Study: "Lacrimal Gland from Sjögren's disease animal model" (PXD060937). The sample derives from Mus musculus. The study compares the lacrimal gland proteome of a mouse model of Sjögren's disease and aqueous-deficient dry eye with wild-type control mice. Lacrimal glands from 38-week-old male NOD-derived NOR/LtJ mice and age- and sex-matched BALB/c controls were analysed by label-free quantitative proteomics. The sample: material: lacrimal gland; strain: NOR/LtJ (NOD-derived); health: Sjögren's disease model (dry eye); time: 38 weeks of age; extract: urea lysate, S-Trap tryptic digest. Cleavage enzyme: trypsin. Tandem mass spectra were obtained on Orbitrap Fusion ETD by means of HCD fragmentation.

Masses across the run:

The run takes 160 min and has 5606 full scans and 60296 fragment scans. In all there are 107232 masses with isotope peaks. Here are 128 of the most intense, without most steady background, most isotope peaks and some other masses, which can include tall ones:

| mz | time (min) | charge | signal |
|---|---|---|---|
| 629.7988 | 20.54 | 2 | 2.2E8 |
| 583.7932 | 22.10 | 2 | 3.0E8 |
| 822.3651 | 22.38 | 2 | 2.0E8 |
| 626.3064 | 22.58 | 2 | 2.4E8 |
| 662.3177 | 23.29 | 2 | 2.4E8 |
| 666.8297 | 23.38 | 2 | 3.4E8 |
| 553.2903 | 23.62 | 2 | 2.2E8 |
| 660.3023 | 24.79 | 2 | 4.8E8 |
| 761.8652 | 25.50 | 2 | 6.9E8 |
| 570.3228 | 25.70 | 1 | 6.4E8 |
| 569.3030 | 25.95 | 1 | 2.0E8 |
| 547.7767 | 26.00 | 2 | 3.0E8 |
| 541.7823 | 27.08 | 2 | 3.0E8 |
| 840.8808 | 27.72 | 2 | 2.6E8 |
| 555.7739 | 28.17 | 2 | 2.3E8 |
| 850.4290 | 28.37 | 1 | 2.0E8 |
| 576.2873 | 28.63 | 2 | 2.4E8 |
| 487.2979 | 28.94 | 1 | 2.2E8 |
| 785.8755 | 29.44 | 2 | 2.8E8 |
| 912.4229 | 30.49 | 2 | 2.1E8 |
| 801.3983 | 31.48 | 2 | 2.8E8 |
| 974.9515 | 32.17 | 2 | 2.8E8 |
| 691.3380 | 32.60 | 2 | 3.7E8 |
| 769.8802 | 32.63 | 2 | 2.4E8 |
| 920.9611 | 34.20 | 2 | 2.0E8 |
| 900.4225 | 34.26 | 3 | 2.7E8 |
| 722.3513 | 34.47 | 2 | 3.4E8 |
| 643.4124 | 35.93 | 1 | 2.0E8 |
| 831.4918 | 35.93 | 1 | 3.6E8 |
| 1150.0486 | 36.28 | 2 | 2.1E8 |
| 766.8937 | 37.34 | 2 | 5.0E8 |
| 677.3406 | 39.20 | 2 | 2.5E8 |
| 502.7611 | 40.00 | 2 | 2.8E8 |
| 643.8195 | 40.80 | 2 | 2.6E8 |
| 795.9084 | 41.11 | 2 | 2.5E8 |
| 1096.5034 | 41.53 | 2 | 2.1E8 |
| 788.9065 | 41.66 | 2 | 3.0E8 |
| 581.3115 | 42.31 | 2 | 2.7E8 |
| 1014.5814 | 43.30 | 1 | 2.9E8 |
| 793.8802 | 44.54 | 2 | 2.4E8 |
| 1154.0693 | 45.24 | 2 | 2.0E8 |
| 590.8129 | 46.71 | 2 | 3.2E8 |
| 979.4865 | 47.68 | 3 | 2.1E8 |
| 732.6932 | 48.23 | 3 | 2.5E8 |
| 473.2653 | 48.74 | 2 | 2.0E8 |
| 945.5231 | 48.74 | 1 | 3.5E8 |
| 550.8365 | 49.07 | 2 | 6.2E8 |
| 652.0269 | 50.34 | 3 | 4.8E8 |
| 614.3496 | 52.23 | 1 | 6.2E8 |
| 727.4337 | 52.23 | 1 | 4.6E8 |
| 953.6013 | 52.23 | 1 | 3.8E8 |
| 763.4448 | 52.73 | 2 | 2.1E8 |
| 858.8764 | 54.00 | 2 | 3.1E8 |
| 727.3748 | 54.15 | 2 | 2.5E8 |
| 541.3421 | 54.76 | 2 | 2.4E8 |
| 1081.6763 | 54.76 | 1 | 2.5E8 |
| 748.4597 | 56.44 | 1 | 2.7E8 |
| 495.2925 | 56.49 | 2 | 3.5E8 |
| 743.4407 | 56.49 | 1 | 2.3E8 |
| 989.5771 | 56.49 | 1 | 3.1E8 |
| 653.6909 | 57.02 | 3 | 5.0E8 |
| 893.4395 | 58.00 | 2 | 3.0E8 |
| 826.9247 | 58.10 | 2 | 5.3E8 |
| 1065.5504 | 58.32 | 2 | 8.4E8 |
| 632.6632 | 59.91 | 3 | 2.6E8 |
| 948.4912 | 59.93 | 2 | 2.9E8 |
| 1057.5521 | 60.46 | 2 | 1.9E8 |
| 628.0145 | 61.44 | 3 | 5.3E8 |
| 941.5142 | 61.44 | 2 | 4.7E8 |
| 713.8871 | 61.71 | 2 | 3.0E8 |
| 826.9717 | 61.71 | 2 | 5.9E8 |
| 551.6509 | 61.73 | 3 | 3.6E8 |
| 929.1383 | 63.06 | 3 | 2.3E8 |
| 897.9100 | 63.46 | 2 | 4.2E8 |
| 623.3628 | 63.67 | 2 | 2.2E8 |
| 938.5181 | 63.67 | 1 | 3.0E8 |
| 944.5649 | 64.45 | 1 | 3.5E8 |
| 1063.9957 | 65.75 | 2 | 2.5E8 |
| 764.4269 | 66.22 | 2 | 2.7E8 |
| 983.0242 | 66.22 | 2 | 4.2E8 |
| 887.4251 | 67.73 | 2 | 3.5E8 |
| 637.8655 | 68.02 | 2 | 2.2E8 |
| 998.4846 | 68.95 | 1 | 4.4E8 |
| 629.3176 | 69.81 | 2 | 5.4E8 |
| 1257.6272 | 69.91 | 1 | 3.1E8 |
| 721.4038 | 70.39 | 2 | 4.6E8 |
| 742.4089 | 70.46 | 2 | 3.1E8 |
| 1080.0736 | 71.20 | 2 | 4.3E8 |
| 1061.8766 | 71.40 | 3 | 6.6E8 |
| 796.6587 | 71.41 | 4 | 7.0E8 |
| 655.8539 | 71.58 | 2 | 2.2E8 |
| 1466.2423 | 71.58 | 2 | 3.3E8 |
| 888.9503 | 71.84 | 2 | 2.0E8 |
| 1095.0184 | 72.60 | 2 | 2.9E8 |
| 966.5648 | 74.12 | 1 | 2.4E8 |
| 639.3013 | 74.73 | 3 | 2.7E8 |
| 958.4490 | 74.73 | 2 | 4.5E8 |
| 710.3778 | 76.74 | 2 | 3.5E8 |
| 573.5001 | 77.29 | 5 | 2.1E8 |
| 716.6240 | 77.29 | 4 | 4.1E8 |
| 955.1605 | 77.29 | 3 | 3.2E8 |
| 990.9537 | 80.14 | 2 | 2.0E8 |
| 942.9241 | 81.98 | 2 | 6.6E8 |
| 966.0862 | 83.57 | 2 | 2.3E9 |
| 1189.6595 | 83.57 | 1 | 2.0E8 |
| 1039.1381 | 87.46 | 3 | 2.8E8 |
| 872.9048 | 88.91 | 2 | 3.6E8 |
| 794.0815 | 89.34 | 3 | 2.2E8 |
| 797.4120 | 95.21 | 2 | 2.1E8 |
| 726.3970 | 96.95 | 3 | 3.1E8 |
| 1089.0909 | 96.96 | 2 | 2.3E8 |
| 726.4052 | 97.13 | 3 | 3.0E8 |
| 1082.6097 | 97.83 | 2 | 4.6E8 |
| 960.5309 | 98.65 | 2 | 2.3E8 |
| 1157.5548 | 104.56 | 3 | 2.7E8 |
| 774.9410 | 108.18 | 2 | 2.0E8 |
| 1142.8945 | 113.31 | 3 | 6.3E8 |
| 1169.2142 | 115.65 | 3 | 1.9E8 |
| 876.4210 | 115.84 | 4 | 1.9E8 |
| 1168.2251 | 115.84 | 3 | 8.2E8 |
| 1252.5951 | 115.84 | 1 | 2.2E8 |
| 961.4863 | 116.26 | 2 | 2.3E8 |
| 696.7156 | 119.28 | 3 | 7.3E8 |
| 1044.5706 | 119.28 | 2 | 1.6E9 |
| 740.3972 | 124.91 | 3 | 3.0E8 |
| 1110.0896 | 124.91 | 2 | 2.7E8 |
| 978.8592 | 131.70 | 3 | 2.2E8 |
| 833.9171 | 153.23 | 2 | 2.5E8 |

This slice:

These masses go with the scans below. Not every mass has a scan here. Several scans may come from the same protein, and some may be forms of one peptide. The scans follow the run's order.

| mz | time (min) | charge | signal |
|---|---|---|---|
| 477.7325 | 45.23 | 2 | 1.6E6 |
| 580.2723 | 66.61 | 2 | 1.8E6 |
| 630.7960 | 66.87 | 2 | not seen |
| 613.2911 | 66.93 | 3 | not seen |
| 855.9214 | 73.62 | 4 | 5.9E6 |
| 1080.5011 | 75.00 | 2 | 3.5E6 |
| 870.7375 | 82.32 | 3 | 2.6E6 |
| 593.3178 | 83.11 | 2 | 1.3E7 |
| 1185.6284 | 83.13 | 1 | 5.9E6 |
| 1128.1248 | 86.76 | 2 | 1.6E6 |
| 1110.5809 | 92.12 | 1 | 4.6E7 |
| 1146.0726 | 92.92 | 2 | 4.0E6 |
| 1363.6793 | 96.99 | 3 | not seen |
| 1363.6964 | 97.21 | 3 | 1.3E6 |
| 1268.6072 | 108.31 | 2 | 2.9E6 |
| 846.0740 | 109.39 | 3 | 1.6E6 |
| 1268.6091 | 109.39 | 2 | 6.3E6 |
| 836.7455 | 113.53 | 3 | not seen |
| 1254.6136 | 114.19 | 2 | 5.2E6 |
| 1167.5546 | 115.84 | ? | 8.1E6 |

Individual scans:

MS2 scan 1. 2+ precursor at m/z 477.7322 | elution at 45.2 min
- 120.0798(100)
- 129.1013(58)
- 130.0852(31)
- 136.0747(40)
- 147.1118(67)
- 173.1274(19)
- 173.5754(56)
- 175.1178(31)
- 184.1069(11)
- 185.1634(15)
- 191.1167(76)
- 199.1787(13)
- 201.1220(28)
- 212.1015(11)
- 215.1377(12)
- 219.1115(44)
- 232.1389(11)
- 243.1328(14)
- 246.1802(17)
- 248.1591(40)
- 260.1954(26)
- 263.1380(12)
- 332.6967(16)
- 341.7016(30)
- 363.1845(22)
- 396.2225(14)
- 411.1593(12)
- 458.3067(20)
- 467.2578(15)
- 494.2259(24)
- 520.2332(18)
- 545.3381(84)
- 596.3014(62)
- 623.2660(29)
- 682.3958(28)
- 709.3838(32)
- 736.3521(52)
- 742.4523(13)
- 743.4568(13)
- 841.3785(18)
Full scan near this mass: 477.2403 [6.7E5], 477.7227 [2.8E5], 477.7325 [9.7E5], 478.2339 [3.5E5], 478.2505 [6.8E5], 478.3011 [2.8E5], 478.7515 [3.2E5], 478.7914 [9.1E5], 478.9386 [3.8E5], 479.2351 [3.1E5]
Fragment assignments: y1 (147.1118), y2 (248.1591), y3 (363.1845), y4 (494.2259), y5 (623.2660), y6 (736.3521), b2 (219.1115), y1-18 (129.1013), y1-17 (130.0852), a2 (191.1167), immonium F (120.0798)
Sequence: AFLEMDTK - very high, 99%

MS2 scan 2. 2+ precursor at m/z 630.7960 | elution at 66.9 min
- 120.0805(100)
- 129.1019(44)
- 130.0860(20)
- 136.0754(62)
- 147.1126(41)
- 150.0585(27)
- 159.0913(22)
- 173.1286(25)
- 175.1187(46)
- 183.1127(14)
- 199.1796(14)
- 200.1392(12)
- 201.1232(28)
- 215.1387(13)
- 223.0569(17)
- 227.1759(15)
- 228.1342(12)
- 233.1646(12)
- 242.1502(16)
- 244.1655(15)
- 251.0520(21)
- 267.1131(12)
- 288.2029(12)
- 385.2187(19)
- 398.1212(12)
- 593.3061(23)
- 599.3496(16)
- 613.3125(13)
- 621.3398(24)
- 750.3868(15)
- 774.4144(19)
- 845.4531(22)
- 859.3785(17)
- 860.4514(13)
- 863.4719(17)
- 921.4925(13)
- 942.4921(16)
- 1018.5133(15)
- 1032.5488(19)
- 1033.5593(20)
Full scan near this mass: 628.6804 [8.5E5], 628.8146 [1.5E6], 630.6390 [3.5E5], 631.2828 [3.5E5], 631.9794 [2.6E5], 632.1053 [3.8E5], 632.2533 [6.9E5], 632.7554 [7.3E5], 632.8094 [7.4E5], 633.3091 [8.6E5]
Fragment assignments: y1 (147.1126), y3 (385.2187), y5 (621.3398), y6 (750.3868), y7 (863.4719), b2 (251.0520), b3 (398.1212), y1-18 (129.1019), y1-17 (130.0860), y7-18 (845.4531), a2 (223.0569), immonium F (120.0805)
Sequence: TC[Methylthio]FLEHVTHK - very high, 99%

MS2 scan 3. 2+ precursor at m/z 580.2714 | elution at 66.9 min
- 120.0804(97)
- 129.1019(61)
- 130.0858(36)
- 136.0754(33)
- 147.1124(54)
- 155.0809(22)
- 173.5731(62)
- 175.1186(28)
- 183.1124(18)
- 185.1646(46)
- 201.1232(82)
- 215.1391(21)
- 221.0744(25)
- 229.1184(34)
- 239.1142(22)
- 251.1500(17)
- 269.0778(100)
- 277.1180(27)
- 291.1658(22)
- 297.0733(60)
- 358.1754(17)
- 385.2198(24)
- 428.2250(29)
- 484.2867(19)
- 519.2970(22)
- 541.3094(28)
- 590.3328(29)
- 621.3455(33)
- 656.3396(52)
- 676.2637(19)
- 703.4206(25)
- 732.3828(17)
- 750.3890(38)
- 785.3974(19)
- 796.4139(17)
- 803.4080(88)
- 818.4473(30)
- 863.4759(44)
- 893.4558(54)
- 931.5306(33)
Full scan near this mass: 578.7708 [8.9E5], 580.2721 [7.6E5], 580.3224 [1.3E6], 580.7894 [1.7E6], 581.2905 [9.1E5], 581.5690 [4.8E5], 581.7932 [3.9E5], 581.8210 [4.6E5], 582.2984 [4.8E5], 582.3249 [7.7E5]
Against scan 2, this peptide measures about 101.05 Da lighter. Shared peaks include scan 2's y1, y3, y5, y6 and y7. Shifted by that mass: scan 2's b3 to 297.0733 (b2 here).
Fragment assignments: y1 (147.1124), y3 (385.2198), y4 (484.2867), y5 (621.3455), y6 (750.3890), y7 (863.4759), b2 (297.0733), b5 (676.2637), y1-18 (129.1019), y1-17 (130.0858), y6-18 (732.3828), a2 (269.0778), immonium F (120.0804)
Sequence: C[Methylthio]FLEHVTHK - very high, 99%

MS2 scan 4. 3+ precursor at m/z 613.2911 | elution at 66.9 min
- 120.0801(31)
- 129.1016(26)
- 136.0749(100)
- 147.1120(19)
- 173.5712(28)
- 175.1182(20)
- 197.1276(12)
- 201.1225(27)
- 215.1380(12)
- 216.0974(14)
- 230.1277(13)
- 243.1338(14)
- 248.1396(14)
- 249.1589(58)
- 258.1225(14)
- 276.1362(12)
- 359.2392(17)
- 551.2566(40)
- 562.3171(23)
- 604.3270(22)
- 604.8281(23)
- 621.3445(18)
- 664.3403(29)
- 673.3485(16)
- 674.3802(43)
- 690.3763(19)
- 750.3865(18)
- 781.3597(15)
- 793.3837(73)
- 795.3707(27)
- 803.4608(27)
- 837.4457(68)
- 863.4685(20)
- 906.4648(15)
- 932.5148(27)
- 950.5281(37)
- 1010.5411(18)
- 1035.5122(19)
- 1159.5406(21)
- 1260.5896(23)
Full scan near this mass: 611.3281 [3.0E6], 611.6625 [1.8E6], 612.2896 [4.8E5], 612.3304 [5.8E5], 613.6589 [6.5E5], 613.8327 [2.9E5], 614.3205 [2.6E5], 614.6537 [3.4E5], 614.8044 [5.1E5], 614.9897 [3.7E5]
Relative to scan 2, this peptide measures about 577.27 Da heavier. The peaks in common include scan 2's y1, y5, y6 and y7.
Fragment assignments: y1 (147.1120), y5 (621.3445), y6 (750.3865), y7 (863.4685), y8 (1010.5411), y9 (1159.5406), y10 (1260.5896), y13(2+) (781.3597), y1-18 (129.1016), y5-17 (604.3270), a2 (249.1589), immonium F (120.0801), immonium Y (136.0749)
Sequence: IYSDVTC[Methylthio]FLEHVTHK - very high, 99%

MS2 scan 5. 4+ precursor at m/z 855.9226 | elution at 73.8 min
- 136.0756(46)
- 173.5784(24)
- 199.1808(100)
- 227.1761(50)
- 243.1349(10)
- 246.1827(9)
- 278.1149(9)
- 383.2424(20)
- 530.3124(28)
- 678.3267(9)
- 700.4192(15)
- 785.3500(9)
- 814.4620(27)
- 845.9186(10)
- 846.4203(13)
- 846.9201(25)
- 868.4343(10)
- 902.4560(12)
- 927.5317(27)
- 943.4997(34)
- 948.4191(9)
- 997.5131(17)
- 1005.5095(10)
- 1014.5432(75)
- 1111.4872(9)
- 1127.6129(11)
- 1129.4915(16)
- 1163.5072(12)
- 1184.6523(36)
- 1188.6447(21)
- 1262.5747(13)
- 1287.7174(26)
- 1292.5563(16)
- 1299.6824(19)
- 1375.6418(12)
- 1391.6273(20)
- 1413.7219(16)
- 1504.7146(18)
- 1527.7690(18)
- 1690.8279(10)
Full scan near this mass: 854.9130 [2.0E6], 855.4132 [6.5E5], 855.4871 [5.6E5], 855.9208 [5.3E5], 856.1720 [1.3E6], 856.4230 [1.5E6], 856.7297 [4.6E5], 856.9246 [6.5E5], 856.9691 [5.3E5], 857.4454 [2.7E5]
Fragment assignments: y2 (246.1827), y3 (383.2424), y4 (530.3124), y6 (700.4192), y7 (814.4620), y8 (943.4997), y9 (1014.5432), y11 (1184.6523), y12 (1299.6824), y13 (1413.7219), y14 (1527.7690), y15 (1690.8279), y15(2+) (845.9186), y16(2+) (902.4560), b2 (227.1761), b13(2+) (678.3267), y9-17 (997.5131), a2 (199.1808), int(LE) (243.1349), int(YN) (278.1149), immonium Y (136.0756), y15(2+) iso1 (846.4203), y15(2+) iso2 (846.9201)
Sequence: ILESQSSSSHLADYVLYNNDGLAENGIFHVK - very high, 99%

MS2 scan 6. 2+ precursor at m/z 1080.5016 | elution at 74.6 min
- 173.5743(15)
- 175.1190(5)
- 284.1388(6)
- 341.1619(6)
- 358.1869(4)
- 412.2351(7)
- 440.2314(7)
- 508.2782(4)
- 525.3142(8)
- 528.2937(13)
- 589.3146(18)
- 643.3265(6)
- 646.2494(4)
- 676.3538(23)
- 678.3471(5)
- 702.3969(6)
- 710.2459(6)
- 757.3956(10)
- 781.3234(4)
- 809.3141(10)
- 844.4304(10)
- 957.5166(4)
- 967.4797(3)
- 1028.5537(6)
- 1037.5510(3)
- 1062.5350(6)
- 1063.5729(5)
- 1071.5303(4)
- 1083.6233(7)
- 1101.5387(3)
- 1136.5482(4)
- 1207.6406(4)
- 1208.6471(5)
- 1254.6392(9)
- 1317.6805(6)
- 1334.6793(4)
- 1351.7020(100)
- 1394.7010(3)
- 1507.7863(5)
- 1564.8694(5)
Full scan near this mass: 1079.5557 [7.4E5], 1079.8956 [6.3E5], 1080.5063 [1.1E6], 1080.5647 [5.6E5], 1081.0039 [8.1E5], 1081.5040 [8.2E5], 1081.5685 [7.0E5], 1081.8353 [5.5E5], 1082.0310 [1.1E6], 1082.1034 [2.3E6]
Fragment assignments: y1 (175.1190), y7 (757.3956), y8 (844.4304), y9 (957.5166), y10 (1028.5537), y12 (1254.6392), y13 (1351.7020), y13(2+) (676.3538), y15 (1507.7863), b6 (710.2459), b7 (809.3141), y13-17 (1334.6793), a7 (781.3234), int(PW) (284.1388), int(PWG) (341.1619), int(PWGV) (440.2314), int(PPEAI) (508.2782)
Sequence: YGC[Methylthio]PWGVPPEAISPGNVQSR - high, 90%

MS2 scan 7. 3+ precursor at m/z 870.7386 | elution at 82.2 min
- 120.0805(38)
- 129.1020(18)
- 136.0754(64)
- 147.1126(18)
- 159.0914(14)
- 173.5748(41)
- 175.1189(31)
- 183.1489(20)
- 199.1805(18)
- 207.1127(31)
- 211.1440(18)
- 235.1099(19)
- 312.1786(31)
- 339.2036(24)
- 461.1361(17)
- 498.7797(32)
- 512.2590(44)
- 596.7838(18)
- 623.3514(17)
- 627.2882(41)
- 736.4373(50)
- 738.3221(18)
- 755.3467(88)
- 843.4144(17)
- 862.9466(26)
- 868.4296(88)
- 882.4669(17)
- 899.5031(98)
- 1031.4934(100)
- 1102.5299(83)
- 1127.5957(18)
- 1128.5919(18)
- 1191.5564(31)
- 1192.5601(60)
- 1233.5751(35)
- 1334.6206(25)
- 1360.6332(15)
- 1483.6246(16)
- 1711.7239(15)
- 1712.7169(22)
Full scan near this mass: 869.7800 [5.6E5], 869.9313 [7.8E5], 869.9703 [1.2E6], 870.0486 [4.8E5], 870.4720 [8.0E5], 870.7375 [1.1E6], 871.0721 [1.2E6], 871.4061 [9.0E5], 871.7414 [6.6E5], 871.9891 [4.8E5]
Fragment assignments: y1 (175.1189), y2 (312.1786), y4 (512.2590), y5 (627.2882), y6 (755.3467), y7 (868.4296), y8 (1031.4934), y9 (1102.5299), y10 (1233.5751), y11 (1334.6206), y12 (1483.6246), y14 (1711.7239), b2 (211.1440), b7 (736.4373), b8 (899.5031), b10 (1127.5957), y6-17 (738.3221), b8-17 (882.4669), a2 (183.1489), int(AY-28) (207.1127), int(AY) (235.1099), int(PLQ) (339.2036), int(PLQANV) (623.3514), immonium Y (136.0754), b10 iso1 (1128.5919), y14 iso1 (1712.7169)
Sequence: LPLQANVYPMC[Methylthio]TMAYIQDAEHR - very high, 99%

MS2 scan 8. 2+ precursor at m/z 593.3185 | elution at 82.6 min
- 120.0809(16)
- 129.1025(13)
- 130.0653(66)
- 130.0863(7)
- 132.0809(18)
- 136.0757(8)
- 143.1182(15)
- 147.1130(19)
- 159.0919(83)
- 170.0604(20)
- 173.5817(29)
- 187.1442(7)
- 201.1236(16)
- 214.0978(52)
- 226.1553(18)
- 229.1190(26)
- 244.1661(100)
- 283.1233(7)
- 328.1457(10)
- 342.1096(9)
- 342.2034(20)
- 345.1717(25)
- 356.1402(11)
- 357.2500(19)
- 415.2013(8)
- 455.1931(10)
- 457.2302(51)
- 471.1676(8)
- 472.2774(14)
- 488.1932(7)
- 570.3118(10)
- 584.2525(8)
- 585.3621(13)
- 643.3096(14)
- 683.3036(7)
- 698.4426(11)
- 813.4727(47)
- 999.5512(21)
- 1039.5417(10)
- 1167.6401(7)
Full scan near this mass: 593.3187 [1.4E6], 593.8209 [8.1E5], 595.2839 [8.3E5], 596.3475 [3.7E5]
Fragment assignments: y1 (147.1130), y2 (244.1661), y3 (357.2500), y4 (472.2774), y5 (585.3621), y6 (698.4426), y7 (813.4727), y8 (999.5512), b3 (488.1932), y1-18 (129.1025), y1-17 (130.0863), y2-18 (226.1553), a2 (345.1717), int(DI-28) (201.1236), int(DI) (229.1190), int(DII) (342.2034), int(WDI) (415.2013), int(DIID) (457.2302), immonium W (159.0919)
Sequence: WWDIIDIPK - very high, 99%

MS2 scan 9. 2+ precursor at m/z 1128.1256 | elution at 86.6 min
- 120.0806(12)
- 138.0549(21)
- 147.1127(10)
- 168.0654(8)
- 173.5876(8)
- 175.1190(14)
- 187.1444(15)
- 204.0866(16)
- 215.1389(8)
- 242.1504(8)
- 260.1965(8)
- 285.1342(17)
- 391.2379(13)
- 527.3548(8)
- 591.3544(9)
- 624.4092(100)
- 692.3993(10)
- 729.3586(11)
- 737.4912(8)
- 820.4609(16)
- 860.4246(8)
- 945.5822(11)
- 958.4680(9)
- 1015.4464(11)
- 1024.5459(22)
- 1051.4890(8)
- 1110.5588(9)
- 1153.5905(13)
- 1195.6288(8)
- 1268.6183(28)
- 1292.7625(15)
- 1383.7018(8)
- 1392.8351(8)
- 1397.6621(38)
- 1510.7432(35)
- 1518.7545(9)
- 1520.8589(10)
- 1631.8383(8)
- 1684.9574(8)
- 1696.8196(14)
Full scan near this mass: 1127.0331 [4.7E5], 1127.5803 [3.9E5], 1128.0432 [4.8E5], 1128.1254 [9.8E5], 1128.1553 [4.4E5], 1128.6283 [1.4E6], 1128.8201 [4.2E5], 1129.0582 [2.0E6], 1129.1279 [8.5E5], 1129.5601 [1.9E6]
Fragment assignments: y1 (147.1127), y2 (260.1965), y5 (527.3548), y6 (624.4092), y7 (737.4912), y9 (945.5822), y12 (1292.7625), b2 (215.1389), b14 (1518.7545), b15 (1631.8383), a2 (187.1444), immonium F (120.0806)
Sequence: TISQAAYEVSFLAHIPPLGLK - high, 90%
Likely also present: LSATSTWLEDEGFGATTVMLK, 2+, precursor 1129.06. Ions: y3 (391.2379), y5 (591.3544), y6 (692.3993), y8 (820.4609), y10 (1024.5459), y11 (1153.5905), y12 (1268.6183), y13 (1397.6621), y14 (1510.7432), y15 (1696.8196)

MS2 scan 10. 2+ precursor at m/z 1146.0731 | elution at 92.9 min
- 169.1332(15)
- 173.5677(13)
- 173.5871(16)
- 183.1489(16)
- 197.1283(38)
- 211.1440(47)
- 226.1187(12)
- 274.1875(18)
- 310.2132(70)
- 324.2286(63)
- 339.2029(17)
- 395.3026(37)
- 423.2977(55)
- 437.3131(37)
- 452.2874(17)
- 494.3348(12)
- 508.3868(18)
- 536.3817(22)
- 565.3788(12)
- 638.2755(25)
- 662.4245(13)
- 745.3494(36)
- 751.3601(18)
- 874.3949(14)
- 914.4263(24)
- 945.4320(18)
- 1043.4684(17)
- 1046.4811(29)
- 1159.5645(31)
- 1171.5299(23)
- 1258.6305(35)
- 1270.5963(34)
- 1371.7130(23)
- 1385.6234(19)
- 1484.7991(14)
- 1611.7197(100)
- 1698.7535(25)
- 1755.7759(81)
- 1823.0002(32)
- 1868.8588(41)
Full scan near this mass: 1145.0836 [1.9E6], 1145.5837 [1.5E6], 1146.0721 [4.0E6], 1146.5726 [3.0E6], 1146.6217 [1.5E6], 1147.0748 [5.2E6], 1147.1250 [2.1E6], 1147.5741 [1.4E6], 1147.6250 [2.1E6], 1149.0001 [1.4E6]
Fragment assignments: y5 (638.2755), y6 (751.3601), y7 (914.4263), y8 (1043.4684), y9 (1171.5299), y10 (1270.5963), y11 (1385.6234), y13 (1611.7197), y14 (1698.7535), y15 (1755.7759), y16 (1868.8588), b2 (197.1283), b3 (310.2132), b4 (423.2977), b5 (536.3817), b7-18 (662.4245), a2 (169.1332), a4 (395.3026), a5 (508.3868), int(PL-28) (183.1489), int(PL) (211.1440), int(PLI) (324.2286), int(PLIL) (437.3131), int(PLILG) (494.3348)
Sequence: VPLILGSPEDVQEYLSC[Methylthio]VQR - very high, 99%

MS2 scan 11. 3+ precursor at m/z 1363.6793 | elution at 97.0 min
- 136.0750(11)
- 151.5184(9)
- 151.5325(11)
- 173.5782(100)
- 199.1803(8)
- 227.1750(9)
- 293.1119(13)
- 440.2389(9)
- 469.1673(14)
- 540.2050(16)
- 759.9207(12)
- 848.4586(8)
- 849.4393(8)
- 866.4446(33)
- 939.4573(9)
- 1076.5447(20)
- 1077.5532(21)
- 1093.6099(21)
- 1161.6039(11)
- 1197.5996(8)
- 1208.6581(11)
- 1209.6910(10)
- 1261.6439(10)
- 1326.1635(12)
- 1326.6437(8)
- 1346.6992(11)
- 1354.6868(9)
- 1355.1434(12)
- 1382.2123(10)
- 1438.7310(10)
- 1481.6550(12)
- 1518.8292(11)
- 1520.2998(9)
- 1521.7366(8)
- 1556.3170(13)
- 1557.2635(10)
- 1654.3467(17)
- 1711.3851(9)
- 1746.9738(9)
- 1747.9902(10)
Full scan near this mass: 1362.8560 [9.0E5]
Fragment assignments: y3 (440.2389), y7 (866.4446), y9 (1093.6099), y10 (1208.6581), y15 (1746.9738), y22(2+) (1161.6039), y24(2+) (1261.6439), y25(2+) (1326.1635), y29(2+) (1556.3170), y31(2+) (1654.3467), y32(2+) (1711.3851), b2 (227.1750), b12 (1438.7310), y7-18 (848.4586), y7-17 (849.4393), a2 (199.1803), immonium Y (136.0750), y15 iso1 (1747.9902)
Sequence: LLYEC[Methylthio]NPVAYIIEQ[Deamidated]AGGMATTGTQPVLDVKPESIHQR - very low, 25%

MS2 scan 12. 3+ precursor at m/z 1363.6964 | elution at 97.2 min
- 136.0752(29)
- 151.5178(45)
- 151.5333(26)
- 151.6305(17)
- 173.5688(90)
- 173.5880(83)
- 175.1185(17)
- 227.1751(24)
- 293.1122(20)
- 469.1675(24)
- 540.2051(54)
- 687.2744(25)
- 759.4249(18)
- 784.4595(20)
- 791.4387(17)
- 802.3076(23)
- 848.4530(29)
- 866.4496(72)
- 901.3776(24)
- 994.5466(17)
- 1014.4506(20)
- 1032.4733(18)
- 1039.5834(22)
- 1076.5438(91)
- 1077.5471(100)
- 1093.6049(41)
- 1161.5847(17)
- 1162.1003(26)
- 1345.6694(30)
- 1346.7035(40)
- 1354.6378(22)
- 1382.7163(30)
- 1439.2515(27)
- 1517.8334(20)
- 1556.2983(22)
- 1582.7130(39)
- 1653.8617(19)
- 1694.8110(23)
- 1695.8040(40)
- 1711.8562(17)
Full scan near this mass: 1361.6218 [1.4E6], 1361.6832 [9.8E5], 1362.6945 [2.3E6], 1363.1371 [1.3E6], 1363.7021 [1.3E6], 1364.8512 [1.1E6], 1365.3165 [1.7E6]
Fragment assignments: y1 (175.1185), y7 (866.4496), y8 (994.5466), y9 (1093.6049), y13 (1517.8334), y13(2+) (759.4249), y22(2+) (1161.5847), y31(2+) (1653.8617), b2 (227.1751), b14 (1695.8040), y7-18 (848.4530), immonium Y (136.0752)
Sequence: LLYEC[Methylthio]NPVAYIIEQAGGMATTGTQPVLDVKPESIHQR with an M+1 precursor - low, 55%; alternatively LLYEC[Methylthio]NPVAYIIEQ[Deamidated]AGGMATTGTQPVLDVKPESIHQR - very low, 15%; alternatively LLYEC[Methylthio]NPVAYIIEQAGGMATTGTQ[Deamidated]PVLDVKPESIHQR - very low, 15%

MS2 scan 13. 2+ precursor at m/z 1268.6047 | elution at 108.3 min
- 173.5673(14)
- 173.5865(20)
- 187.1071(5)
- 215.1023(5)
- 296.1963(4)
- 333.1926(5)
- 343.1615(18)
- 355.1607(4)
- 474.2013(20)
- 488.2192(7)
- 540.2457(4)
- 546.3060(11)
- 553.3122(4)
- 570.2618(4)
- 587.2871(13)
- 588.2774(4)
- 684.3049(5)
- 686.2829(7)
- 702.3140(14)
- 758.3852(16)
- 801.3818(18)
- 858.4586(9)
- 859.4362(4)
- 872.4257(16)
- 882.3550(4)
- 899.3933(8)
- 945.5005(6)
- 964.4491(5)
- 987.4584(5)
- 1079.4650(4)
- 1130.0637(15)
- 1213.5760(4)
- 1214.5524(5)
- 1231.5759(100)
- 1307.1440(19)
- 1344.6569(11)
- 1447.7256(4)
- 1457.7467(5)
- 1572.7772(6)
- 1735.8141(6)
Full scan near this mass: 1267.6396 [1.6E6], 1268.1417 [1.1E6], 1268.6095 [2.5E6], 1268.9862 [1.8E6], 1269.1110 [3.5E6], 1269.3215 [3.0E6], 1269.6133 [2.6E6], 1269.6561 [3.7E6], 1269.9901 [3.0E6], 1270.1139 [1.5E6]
Fragment assignments: y2 (333.1926), y5 (546.3060), y7 (758.3852), y8 (872.4257), y9 (987.4584), y11 (1231.5759), y12 (1344.6569), y13 (1457.7467), y14 (1572.7772), y15 (1735.8141), b2 (215.1023), b3 (343.1615), b4 (474.2013), b5 (587.2871), b6 (702.3140), b7 (801.3818), b8 (964.4491), b9 (1079.4650), y11-18 (1213.5760), y11-17 (1214.5524), b5-17 (570.2618), b6-18 (684.3049), a2 (187.1071), int(QMLD) (488.2192), int(PFDNPD) (686.2829)
Sequence: DVQMLDVYDLIPFDNPDGGVWK - very high, 99%

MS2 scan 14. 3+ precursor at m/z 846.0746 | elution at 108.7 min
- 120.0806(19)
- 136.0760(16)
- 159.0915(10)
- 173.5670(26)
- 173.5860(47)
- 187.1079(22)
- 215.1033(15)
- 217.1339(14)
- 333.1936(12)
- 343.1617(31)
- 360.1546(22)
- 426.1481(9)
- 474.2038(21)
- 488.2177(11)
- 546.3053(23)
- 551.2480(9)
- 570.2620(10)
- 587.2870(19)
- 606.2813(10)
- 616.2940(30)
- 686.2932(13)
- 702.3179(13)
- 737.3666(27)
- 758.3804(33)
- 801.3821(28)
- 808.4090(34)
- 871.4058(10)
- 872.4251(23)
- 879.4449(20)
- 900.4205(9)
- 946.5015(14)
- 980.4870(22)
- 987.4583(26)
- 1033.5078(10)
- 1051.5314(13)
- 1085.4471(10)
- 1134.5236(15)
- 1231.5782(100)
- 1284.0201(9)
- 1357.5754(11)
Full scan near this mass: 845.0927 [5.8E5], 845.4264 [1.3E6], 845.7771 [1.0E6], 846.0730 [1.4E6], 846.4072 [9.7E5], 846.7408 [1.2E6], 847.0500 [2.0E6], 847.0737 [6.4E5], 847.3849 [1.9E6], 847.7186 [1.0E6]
Same neutral mass as scan 13, at another charge and at about the same time. The peaks in common include that scan's b6, b7, y2, y5, y7, y8, y9 and y11.
Fragment assignments: y2 (333.1936), y5 (546.3053), y7 (758.3804), y8 (872.4251), y9 (987.4583), y10 (1134.5236), y11 (1231.5782), y11(2+) (616.2940), b2 (215.1033), b3 (343.1617), b4 (474.2038), b5 (587.2870), b6 (702.3179), b7 (801.3821), b5-17 (570.2620), a2 (187.1079), int(PFD) (360.1546), int(QMLD) (488.2177), immonium F (120.0806), immonium Y (136.0760), immonium W (159.0915)
Sequence: DVQMLDVYDLIPFDNPDGGVWK - very high, 99%
Likely also present: LC[Methylthio]YVALDFEQEMATAASSSSLEK, 3+, precursor 847.05. Ions: y7 (737.3666), y8 (808.4090), y9 (879.4449), y10 (980.4870), y11 (1051.5314), b11 (1357.5754)

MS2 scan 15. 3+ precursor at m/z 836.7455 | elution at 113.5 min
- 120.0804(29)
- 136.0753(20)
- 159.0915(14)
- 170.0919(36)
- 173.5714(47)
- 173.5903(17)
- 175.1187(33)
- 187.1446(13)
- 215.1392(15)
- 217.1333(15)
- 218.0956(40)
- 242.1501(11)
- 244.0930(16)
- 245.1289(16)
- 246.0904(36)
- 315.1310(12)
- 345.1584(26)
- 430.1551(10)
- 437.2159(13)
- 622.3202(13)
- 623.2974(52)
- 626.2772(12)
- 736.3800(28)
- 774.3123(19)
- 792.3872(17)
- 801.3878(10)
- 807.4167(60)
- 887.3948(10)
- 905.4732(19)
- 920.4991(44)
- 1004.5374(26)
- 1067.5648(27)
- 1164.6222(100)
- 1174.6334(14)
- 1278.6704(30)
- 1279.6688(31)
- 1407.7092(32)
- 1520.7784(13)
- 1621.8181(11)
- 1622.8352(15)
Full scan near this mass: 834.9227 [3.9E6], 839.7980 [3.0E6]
Fragment assignments: y1 (175.1187), y3 (437.2159), y4 (623.2974), y5 (736.3800), y6 (807.4167), y7 (920.4991), y8 (1067.5648), y9 (1164.6222), y10 (1278.6704), y11 (1407.7092), y12 (1520.7784), y13 (1621.8181), b2 (246.0904), b3 (345.1584), b8 (774.3123), b9 (887.3948), a2 (218.0956), int(IT-28) (187.1446), int(IT) (215.1392), int(PF-28) (217.1333), int(EN) (244.0930), int(PF) (245.1289), int(AGDA) (315.1310), immonium F (120.0804), immonium W (159.0915), y10 iso1 (1279.6688), y13 iso1 (1622.8352)
Sequence: NMVDAGDAITIENPFLAIWFDR - very high, 99%

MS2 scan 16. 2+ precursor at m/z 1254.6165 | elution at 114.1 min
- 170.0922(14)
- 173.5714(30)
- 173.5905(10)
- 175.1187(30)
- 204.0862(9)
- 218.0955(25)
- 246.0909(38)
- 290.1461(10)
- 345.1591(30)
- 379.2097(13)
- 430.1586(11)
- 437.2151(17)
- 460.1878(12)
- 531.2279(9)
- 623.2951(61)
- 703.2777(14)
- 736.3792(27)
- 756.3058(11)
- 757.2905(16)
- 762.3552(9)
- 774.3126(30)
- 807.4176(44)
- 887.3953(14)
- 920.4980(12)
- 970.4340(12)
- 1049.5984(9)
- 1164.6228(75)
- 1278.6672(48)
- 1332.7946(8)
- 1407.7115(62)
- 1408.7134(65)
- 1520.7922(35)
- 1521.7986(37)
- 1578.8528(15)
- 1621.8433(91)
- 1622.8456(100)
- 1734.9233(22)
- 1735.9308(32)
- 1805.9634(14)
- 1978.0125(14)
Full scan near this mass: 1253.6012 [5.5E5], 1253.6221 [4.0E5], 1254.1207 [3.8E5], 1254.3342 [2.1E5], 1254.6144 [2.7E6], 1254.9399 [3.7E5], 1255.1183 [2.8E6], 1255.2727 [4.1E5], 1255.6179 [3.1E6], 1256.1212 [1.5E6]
Same neutral mass as scan 15, at another charge. The peaks in common include that scan's y5, y6, y7, y9, y10, y11, y12 and y13.
Fragment assignments: y1 (175.1187), y2 (290.1461), y3 (437.2151), y4 (623.2951), y5 (736.3792), y6 (807.4176), y7 (920.4980), y9 (1164.6228), y10 (1278.6672), y11 (1407.7115), y12 (1520.7922), y13 (1621.8433), y14 (1734.9233), y15 (1805.9634), y17 (1978.0125), b2 (246.0909), b3 (345.1591), b4 (460.1878), b5 (531.2279), b7 (703.2777), b8 (774.3126), b9 (887.3953), b8-18 (756.3058), b8-17 (757.2905), b10-18 (970.4340), a2 (218.0955), y11 iso1 (1408.7134), y12 iso1 (1521.7986), y13 iso1 (1622.8456), y14 iso1 (1735.9308)
Sequence: NMVDAGDAITIENPFLAIWFDR - very high, 99%

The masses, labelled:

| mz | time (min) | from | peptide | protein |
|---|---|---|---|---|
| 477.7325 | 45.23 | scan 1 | AFLEMDTK | Man2a1 |
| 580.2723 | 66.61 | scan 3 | C[Methylthio]FLEHVTHK | Man2a1 |
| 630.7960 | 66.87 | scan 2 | TC[Methylthio]FLEHVTHK | Man2a1 |
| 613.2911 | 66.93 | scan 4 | IYSDVTC[Methylthio]FLEHVTHK | Man2a1 |
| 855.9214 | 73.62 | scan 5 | ILESQSSSSHLADYVLYNNDGLAENGIFHVK | Man2a1 |
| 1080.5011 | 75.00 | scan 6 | YGC[Methylthio]PWGVPPEAISPGNVQSR | Man2a1 |
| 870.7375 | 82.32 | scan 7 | LPLQANVYPMC[Methylthio]TMAYIQDAEHR | Man2a1 |
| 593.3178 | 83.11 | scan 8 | WWDIIDIPK | Man2a1 |
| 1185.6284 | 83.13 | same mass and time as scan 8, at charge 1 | WWDIIDIPK | Man2a1 |
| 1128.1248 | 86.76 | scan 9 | TISQAAYEVSFLAHIPPLGLK | Man2a1 |
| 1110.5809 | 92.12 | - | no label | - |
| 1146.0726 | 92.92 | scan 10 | VPLILGSPEDVQEYLSC[Methylthio]VQR | Fbp2 |
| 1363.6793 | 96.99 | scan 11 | LLYEC[Methylthio]NPVAYIIEQ[Deamidated]AGGMATTGTQPVLDVKPESIHQR (only a guess) | Fbp2, if the peptide is right |
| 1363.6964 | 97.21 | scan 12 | LLYEC[Methylthio]NPVAYIIEQAGGMATTGTQPVLDVKPESIHQR with an M+1 precursor (uncertain) | Fbp2 |
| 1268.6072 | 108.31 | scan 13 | DVQMLDVYDLIPFDNPDGGVWK | Man2a1 |
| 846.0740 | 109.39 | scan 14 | DVQMLDVYDLIPFDNPDGGVWK | Man2a1 |
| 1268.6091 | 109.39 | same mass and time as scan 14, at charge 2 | DVQMLDVYDLIPFDNPDGGVWK | Man2a1 |
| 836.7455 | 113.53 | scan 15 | NMVDAGDAITIENPFLAIWFDR | Man2a1 |
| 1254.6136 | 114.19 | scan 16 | NMVDAGDAITIENPFLAIWFDR | Man2a1 |
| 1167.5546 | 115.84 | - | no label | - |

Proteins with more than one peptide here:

- Scans 1, 2, 3, 4, 5, 6, 7, 8, 9, 13, 14, 15 and 16: 11 peptides of Alpha-mannosidase 2 (Man2a1, P27046). These scans cover residues 127-148, 221-229, 379-398, 620-627, 696-716, 720-772, 835-849 and 911-932 of its 1150 residues.
- Scans 10 and 12: 2 peptides of Fructose-1,6-bisphosphatase isozyme 2 (Fbp2, P70695). These scans cover residues 278-334 of its 339 residues. Scan 11 may belong here too.